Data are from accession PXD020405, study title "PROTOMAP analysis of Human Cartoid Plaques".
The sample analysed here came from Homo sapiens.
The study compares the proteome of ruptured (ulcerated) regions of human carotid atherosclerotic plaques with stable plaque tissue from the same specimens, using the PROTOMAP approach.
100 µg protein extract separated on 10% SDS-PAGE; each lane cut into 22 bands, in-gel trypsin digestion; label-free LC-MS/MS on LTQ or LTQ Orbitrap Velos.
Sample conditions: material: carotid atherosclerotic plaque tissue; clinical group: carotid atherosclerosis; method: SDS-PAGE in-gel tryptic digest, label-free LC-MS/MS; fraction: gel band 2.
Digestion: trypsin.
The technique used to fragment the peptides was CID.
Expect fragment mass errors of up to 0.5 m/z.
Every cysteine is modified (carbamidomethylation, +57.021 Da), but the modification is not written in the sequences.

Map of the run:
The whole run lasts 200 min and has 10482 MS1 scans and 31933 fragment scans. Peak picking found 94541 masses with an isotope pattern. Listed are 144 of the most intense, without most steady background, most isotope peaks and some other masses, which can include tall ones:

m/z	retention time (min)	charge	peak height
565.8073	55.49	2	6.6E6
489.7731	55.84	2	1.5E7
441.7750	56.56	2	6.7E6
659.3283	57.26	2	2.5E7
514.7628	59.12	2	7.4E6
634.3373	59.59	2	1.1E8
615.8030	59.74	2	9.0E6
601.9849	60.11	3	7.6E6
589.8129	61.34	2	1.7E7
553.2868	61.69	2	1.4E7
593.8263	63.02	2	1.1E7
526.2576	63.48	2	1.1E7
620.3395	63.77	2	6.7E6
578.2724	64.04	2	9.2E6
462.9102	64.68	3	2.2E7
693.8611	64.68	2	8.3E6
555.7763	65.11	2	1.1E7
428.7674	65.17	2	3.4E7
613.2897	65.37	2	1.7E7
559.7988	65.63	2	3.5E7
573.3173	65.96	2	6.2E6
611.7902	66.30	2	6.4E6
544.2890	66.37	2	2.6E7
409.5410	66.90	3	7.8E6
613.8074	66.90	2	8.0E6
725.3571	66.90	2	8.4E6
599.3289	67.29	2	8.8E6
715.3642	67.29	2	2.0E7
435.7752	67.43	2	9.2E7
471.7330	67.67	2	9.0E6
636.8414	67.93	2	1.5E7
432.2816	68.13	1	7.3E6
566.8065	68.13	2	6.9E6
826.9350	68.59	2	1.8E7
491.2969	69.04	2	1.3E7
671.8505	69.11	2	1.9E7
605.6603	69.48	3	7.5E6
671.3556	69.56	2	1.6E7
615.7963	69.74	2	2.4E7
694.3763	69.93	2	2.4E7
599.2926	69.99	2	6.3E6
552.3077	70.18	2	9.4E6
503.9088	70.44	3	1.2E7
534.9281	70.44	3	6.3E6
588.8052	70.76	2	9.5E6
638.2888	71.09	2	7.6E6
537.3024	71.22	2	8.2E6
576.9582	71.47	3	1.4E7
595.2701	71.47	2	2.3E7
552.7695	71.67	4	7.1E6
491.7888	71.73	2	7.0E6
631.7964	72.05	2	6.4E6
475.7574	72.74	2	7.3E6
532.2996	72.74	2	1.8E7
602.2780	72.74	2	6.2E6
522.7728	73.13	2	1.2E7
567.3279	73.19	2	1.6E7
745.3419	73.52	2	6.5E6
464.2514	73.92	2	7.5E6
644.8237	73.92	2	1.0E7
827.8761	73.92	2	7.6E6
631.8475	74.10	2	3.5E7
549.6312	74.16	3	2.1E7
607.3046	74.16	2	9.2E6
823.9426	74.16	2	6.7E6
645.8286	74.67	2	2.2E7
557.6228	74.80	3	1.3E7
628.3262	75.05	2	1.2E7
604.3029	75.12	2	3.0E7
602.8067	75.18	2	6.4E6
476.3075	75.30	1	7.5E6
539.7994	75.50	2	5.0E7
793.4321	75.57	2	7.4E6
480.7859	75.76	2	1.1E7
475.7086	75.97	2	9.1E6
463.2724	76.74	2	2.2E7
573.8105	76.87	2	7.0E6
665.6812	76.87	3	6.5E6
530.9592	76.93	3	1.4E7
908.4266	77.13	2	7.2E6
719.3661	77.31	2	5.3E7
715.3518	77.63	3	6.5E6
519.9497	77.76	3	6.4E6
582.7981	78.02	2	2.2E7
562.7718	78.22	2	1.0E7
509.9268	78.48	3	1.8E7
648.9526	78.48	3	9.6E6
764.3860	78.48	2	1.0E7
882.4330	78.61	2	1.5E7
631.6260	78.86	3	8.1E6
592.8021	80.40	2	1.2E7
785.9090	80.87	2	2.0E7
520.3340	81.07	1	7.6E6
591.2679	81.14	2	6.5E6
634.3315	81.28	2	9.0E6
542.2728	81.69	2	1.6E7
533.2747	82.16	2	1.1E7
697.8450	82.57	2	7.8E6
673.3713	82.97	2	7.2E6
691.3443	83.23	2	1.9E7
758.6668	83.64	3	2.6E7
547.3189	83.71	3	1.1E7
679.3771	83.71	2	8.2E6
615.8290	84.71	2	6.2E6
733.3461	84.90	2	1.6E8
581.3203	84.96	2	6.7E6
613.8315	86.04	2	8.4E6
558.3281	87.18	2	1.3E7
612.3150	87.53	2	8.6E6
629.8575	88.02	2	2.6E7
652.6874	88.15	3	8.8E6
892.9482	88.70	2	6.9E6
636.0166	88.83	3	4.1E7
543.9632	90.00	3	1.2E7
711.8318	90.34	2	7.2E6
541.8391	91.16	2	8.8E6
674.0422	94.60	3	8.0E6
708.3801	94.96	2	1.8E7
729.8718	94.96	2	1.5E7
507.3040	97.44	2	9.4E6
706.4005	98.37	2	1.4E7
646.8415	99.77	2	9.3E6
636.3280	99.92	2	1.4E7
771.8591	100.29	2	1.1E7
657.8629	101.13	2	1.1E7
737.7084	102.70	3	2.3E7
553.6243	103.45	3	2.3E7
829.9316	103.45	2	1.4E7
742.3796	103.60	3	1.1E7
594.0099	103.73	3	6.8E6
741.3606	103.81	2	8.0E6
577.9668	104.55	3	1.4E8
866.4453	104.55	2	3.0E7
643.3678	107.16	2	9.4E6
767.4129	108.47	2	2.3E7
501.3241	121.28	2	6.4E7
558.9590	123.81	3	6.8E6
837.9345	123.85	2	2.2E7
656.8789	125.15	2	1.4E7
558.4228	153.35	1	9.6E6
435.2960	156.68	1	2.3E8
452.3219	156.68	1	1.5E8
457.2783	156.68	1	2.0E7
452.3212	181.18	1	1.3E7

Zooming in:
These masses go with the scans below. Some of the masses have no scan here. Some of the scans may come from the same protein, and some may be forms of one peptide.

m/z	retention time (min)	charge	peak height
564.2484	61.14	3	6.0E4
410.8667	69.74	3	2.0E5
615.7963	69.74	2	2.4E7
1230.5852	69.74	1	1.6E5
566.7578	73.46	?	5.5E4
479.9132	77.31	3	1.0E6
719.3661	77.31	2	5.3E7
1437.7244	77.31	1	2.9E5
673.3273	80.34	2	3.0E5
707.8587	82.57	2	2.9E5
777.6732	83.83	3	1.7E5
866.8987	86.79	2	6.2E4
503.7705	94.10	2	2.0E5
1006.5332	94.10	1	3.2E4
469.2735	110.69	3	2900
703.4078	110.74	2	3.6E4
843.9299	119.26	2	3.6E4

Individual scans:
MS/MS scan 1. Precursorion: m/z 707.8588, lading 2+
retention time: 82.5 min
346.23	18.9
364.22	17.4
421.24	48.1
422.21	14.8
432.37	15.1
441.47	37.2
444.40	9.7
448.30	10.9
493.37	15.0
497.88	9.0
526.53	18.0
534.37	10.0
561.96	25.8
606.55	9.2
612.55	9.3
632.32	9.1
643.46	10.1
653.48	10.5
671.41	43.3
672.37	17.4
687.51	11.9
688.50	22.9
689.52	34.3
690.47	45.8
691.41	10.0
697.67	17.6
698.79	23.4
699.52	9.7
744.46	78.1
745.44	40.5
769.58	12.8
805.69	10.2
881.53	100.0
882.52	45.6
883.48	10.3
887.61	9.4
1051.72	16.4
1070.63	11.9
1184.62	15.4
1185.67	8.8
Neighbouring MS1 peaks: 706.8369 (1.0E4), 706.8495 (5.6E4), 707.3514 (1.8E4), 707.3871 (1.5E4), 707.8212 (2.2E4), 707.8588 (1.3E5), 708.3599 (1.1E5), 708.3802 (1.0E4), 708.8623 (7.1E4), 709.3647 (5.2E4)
ID: [+27.9949]-YTAGIHGNEVLGR (strong)
Protein: Adipocyte enhancer-binding protein 1 (AEBP1, Q8IUX7)
Marked peaks:
* 444.40 = y4
* 687.51 = y6
* 744.46 = y7
* 881.53 = y8
* 441.47 = y8(2+)
* 497.88 = y9(2+)
* 1051.72 = y10
* 526.53 = y10(2+)
* 561.96 = y11(2+)
* 612.55 = y12(2+)
* 364.22 = b3
* 421.24 = b4
* 534.37 = b5
* 671.41 = b6
* 1070.63 = b10
* 346.23 = b3-18
* 698.79 = p-18(2+)
* 422.21 = b4 M+1
* 672.37 = b6 M+1
* 745.44 = y7 M+1
* 882.52 = y8 M+1

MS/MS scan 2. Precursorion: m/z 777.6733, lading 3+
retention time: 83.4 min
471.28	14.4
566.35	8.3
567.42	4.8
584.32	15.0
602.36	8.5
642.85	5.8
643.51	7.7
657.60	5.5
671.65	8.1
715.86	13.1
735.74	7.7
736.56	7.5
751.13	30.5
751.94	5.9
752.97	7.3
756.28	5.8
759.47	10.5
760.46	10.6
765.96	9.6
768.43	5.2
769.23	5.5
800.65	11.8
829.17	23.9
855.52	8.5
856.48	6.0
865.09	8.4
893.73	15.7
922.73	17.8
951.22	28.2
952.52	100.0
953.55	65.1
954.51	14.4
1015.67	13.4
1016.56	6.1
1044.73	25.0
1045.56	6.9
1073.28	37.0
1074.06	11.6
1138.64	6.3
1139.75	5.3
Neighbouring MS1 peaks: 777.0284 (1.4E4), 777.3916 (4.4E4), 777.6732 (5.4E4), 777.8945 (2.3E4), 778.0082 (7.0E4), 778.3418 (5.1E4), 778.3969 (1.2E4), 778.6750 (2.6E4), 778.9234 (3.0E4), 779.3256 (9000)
ID: not identified

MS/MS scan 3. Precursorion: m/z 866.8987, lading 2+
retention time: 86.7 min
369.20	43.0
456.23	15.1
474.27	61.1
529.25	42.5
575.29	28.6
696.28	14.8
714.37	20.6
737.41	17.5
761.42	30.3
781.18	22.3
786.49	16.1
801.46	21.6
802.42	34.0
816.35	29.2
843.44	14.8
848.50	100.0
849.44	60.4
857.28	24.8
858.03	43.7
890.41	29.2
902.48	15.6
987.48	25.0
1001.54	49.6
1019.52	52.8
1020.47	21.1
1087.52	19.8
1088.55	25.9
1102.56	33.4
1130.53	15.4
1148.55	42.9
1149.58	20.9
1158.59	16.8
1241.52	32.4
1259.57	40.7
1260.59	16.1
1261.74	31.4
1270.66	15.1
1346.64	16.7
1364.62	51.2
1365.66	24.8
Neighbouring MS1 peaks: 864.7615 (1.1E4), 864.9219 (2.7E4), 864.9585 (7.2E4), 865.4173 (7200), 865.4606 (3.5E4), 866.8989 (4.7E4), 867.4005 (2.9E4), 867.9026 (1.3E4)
ID: [+27.9949]-KGEELEEEWTPTEK (weak)
Protein: Adipocyte enhancer-binding protein 1 (AEBP1, Q8IUX7), if the peptide is right
Marked peaks:
* 474.27 = y4
* 575.29 = y5
* 761.42 = y6
* 890.41 = y7
* 1019.52 = y8
* 1148.55 = y9
* 1261.74 = y10
* 714.37 = b6
* 843.44 = b7
* 1158.59 = b9
* 1259.57 = b10
* 456.23 = y4-18
* 696.28 = b6-18
* 1241.52 = b10-18
* 1130.53 = y9-18 or a9
* 858.03 = p-18(2+)
* 1020.47 = y8 M+1
* 1149.58 = y9 M+1
* 1260.59 = b10 M+1

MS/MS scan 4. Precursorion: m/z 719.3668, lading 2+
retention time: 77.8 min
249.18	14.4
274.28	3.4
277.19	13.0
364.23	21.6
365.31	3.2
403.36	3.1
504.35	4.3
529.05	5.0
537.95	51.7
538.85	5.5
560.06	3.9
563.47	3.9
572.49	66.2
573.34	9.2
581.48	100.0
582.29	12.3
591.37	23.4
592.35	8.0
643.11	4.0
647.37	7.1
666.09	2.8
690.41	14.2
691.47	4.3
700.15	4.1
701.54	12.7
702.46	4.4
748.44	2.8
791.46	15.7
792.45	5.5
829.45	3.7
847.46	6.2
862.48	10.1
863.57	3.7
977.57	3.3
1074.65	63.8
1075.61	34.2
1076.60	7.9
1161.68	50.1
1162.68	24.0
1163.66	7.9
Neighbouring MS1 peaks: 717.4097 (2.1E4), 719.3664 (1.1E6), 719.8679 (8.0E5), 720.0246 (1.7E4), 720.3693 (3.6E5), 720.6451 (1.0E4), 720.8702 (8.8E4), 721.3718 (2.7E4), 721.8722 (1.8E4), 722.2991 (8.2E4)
ID: YLSPDATVSTEVR (very strong)
Protein: Adipocyte enhancer-binding protein 1 (AEBP1, Q8IUX7)
Marked peaks:
* 274.28 = y2
* 403.36 = y3
* 504.35 = y4
* 591.37 = y5
* 690.41 = y6
* 791.46 = y7
* 862.48 = y8
* 977.57 = y9
* 1074.65 = y10
* 537.95 = y10(2+)
* 1161.68 = y11
* 581.48 = y11(2+)
* 277.19 = b2
* 364.23 = b3
* 647.37 = b6
* 748.44 = b7
* 847.46 = b8
* 572.49 = y11-18(2+)
* 829.45 = b8-18
* 249.18 = a2
* 365.31 = b3 M+1
* 592.35 = y5 M+1
* 691.47 = y6 M+1
* 792.45 = y7 M+1
* 863.57 = y8 M+1
* 1075.61 = y10 M+1
* 1162.68 = y11 M+1

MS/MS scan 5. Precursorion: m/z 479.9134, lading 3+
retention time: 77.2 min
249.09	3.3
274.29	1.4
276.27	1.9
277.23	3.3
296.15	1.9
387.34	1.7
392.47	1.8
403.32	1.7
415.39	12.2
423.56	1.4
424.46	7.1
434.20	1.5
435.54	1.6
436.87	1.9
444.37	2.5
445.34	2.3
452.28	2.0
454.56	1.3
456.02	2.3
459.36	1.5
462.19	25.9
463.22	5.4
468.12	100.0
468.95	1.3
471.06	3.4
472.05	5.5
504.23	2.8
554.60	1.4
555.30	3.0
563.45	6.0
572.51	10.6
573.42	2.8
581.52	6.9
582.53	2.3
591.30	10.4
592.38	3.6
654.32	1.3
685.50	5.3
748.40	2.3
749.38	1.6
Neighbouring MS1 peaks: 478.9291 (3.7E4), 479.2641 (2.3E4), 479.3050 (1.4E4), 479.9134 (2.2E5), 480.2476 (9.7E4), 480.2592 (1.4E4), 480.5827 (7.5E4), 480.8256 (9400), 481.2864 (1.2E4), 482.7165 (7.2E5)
Same neutral mass as scan 4, in a different charge state. The peaks in common include scan 4's b2, b7, y4, y5 and y11(2+).
ID: YLSPDATVSTEVR (strong)
Protein: Adipocyte enhancer-binding protein 1 (AEBP1, Q8IUX7)
Marked peaks:
* 504.23 = y4
* 591.30 = y5
* 581.52 = y11(2+)
* 277.23 = b2
* 748.40 = b7
* 424.46 = b8(2+)
* 468.12 = b9(2+)
* 572.51 = y11-18(2+)
* 415.39 = b8-18(2+)
* 249.09 = a2
* 592.38 = y5 M+1

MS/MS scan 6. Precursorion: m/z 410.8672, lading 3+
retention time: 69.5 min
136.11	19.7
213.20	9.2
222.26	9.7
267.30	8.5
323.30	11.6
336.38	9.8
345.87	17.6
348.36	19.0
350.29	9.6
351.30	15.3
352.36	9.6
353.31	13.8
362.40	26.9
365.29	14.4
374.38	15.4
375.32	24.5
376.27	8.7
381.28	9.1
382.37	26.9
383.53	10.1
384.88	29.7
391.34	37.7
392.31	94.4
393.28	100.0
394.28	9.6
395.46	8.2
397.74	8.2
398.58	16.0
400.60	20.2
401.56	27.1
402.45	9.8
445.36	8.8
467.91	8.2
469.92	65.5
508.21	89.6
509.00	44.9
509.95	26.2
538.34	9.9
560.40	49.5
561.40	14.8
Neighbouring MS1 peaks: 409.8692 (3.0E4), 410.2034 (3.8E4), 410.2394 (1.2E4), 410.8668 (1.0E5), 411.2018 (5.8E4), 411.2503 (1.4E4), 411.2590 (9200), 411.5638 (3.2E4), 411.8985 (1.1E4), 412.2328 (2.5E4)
ID: LVSYPYDM[+15.9949]AR (very strong)
Protein: Adipocyte enhancer-binding protein 1 (AEBP1, Q8IUX7)
Marked peaks:
* 393.28 = y3
* 508.21 = y4
* 336.38 = y5(2+)
* 384.88 = y6(2+)
* 213.20 = b2
* 560.40 = b5
* 362.40 = b6(2+)
* 445.36 = b4-18
* 136.11 = imm(Y)
* 394.28 = y3 M+1
* 561.40 = b5 M+1

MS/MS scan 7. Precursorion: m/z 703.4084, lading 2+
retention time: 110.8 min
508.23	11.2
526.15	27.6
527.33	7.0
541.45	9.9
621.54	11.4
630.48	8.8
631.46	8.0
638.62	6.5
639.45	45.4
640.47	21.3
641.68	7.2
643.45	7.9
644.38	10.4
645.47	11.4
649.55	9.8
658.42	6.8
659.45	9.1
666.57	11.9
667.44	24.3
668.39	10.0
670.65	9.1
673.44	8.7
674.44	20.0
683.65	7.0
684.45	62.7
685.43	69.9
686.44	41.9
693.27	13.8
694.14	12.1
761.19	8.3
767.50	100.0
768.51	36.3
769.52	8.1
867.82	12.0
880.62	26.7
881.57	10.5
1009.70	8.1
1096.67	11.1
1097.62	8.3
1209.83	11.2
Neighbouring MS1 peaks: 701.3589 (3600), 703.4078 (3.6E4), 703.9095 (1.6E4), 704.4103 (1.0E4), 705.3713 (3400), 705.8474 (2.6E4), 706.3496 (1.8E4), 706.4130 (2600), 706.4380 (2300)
ID: PVLSELPEPVVAR (very strong)
Protein: Adipocyte enhancer-binding protein 1 (AEBP1, Q8IUX7)
Marked peaks:
* 541.45 = y5
* 767.50 = y7
* 880.62 = y8
* 1009.70 = y9
* 1096.67 = y10
* 1209.83 = y11
* 639.45 = b6
* 640.47 = b6 M+1
* 768.51 = y7 M+1
* 881.57 = y8 M+1
* 1097.62 = y10 M+1

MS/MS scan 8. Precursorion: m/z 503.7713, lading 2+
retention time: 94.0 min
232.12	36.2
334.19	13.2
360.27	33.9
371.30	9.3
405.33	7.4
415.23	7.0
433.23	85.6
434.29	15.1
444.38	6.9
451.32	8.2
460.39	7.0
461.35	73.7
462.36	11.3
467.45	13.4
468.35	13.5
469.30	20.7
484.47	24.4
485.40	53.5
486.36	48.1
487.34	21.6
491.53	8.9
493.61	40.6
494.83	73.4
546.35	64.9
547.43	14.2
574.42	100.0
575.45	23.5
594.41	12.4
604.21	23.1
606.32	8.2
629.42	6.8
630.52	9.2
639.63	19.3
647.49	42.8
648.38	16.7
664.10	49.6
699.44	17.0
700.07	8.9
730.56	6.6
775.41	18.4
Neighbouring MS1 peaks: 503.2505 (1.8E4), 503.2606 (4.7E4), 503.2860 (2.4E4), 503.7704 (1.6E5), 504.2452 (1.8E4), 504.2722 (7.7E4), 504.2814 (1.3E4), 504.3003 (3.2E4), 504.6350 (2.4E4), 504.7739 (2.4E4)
ID: [+27.9949]-FTGVITQGR (strong)
Protein: Adipocyte enhancer-binding protein 1 (AEBP1, Q8IUX7) (or a close relative)
Marked peaks:
* 232.12 = y2
* 360.27 = y3
* 461.35 = y4
* 574.42 = y5
* 730.56 = y7
* 334.19 = b3
* 433.23 = b4
* 546.35 = b5
* 647.49 = b6
* 775.41 = b7
* 444.38 = y4-17
* 415.23 = b4-18
* 629.42 = b6-18
* 405.33 = a4
* 494.83 = p-18(2+)
* 434.29 = b4 M+1
* 462.36 = y4 M+1
* 547.43 = b5 M+1
* 575.45 = y5 M+1
* 648.38 = b6 M+1

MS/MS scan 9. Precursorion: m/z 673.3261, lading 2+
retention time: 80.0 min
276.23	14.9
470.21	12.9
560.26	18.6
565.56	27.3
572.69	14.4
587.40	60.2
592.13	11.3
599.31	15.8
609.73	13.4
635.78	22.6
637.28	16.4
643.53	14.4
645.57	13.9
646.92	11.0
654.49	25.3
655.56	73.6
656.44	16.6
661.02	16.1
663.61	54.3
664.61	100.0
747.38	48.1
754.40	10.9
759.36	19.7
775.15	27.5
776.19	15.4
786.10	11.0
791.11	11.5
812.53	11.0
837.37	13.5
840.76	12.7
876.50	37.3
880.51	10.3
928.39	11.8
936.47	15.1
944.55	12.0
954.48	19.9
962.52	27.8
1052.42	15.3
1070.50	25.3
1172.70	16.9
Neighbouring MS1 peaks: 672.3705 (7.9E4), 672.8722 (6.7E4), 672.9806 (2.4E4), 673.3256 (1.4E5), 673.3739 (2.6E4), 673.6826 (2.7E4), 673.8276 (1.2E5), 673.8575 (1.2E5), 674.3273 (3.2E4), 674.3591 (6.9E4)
ID: [+27.9949]-VVNEECPTITR (strong)
Protein: Adipocyte enhancer-binding protein 1 (AEBP1, Q8IUX7)
Marked peaks:
* 276.23 = y2
* 587.40 = y5
* 747.38 = y6
* 876.50 = y7
* 560.26 = y9(2+)
* 470.21 = b4
* 599.31 = b5
* 759.36 = b6
* 1070.50 = b9
* 1052.42 = b9-18
* 664.61 = p-18(2+)

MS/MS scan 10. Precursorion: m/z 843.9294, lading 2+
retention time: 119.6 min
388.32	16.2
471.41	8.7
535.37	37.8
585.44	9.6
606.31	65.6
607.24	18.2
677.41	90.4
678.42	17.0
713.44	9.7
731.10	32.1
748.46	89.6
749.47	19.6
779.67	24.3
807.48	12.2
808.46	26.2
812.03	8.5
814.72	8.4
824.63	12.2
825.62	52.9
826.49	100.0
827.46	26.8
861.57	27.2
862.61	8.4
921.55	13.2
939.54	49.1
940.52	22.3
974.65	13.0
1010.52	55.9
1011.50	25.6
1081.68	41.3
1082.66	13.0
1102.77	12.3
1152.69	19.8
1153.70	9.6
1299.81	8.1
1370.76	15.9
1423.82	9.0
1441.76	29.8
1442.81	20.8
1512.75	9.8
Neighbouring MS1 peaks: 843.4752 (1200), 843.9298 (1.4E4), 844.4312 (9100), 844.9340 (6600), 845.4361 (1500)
ID: [+27.9949]-TPTQEQLLAAAM[+15.9949]AAAR (strong)
Protein: Adipocyte enhancer-binding protein 1 (AEBP1, Q8IUX7)
Marked peaks:
* 388.32 = y4
* 535.37 = y5
* 606.31 = y6
* 677.41 = y7
* 748.46 = y8
* 861.57 = y9
* 974.65 = y10
* 1102.77 = y11
* 731.10 = y14(2+)
* 779.67 = y15(2+)
* 585.44 = b5
* 713.44 = b6
* 826.49 = b7
* 939.54 = b8
* 1010.52 = b9
* 1081.68 = b10
* 1152.69 = b11
* 1299.81 = b12
* 1370.76 = b13
* 1441.76 = b14
* 1512.75 = b15
* 808.46 = b7-18
* 921.55 = b8-18
* 1423.82 = b14-18
* 607.24 = y6 M+1
* 678.42 = y7 M+1
* 749.47 = y8 M+1
* 827.46 = b7 M+1
* 862.61 = y9 M+1
* 940.52 = b8 M+1
* 1011.50 = b9 M+1
* 1082.66 = b10 M+1
* 1153.70 = b11 M+1

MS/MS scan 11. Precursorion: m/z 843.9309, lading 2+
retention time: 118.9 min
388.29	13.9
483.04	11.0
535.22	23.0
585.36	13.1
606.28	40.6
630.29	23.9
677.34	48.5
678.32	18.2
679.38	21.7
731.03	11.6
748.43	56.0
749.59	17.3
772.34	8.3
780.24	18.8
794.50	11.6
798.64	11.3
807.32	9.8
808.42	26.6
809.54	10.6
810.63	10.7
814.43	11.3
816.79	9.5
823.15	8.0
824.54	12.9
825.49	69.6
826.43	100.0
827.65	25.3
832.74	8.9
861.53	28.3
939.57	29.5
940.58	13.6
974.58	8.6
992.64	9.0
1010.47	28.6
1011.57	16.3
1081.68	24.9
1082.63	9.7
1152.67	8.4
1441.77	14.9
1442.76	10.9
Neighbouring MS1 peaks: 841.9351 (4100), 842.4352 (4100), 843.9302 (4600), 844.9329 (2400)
Same precursor as scan 10. Shared peaks include scan 10's y4, y5, y6, y7, y8, y9, y10 and y14(2+).
ID: [+27.9949]-TPTQEQLLAAAM[+15.9949]AAAR (strong)
Protein: Adipocyte enhancer-binding protein 1 (AEBP1, Q8IUX7)
Marked peaks:
* 388.29 = y4
* 535.22 = y5
* 606.28 = y6
* 677.34 = y7
* 748.43 = y8
* 861.53 = y9
* 974.58 = y10
* 731.03 = y14(2+)
* 585.36 = b5
* 826.43 = b7
* 939.57 = b8
* 1010.47 = b9
* 1081.68 = b10
* 1152.67 = b11
* 1441.77 = b14
* 808.42 = b7-18
* 992.64 = b9-18
* 678.32 = y7 M+1
* 749.59 = y8 M+1
* 809.54 = b7-18 M+1
* 940.58 = b8 M+1
* 1011.57 = b9 M+1
* 1082.63 = b10 M+1

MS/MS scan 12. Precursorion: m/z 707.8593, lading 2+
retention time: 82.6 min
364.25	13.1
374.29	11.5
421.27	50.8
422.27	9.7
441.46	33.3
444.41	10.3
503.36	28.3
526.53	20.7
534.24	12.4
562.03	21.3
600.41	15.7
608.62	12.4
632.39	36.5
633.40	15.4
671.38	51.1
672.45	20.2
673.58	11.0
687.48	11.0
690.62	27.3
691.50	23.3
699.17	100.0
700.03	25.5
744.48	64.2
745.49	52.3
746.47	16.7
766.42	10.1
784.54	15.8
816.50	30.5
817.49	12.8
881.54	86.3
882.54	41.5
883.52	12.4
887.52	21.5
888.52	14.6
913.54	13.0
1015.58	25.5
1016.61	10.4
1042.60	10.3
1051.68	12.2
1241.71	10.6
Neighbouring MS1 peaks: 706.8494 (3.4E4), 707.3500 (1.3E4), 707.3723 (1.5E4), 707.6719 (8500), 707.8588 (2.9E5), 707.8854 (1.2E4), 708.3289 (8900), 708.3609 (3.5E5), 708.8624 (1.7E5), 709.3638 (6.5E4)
Same precursor as scan 1 and at about the same time. Recurring here: scan 1's y4, y6, y7, y8, y8(2+), y10, y10(2+) and y11(2+).
ID: [+27.9949]-YTAGIHGNEVLGR (strong)
Protein: Adipocyte enhancer-binding protein 1 (AEBP1, Q8IUX7)
Marked peaks:
* 444.41 = y4
* 687.48 = y6
* 744.48 = y7
* 881.54 = y8
* 441.46 = y8(2+)
* 1051.68 = y10
* 526.53 = y10(2+)
* 562.03 = y11(2+)
* 364.25 = b3
* 421.27 = b4
* 534.24 = b5
* 671.38 = b6
* 1042.60 = a10
* 699.17 = p-18(2+)
* 422.27 = b4 M+1
* 672.45 = b6 M+1
* 882.54 = y8 M+1

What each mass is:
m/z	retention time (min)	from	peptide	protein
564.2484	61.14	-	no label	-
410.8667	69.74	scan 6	LVSYPYDM[+15.9949]AR	AEBP1
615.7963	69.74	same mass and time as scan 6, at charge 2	LVSYPYDM[+15.9949]AR	AEBP1
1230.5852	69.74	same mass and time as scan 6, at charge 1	LVSYPYDM[+15.9949]AR	AEBP1
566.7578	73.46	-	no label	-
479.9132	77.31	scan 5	YLSPDATVSTEVR	AEBP1
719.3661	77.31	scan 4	YLSPDATVSTEVR	AEBP1
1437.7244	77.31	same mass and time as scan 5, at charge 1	YLSPDATVSTEVR	AEBP1
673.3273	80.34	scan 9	[+27.9949]-VVNEECPTITR	AEBP1
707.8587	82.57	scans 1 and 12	[+27.9949]-YTAGIHGNEVLGR	AEBP1
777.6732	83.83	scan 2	no label	-
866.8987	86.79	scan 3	[+27.9949]-KGEELEEEWTPTEK (uncertain)	AEBP1, if the peptide is right
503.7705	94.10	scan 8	[+27.9949]-FTGVITQGR	AEBP1 (or a close relative)
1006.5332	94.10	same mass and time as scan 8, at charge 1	[+27.9949]-FTGVITQGR	AEBP1 (or a close relative)
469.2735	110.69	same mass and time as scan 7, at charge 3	PVLSELPEPVVAR	AEBP1
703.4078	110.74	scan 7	PVLSELPEPVVAR	AEBP1
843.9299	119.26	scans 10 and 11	[+27.9949]-TPTQEQLLAAAM[+15.9949]AAAR	AEBP1

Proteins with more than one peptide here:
- Scans 1, 4, 5, 6, 7, 8, 9, 10, 11 and 12: 7 peptides of Adipocyte enhancer-binding protein 1 (AEBP1, Q8IUX7). These scans cover residues 454-462, 506-518, 576-586, 620-632, 733-745 and 768-793 of its 1158 residues. 1 of the peptides could also come from a close relative. Scan 3 may belong here too.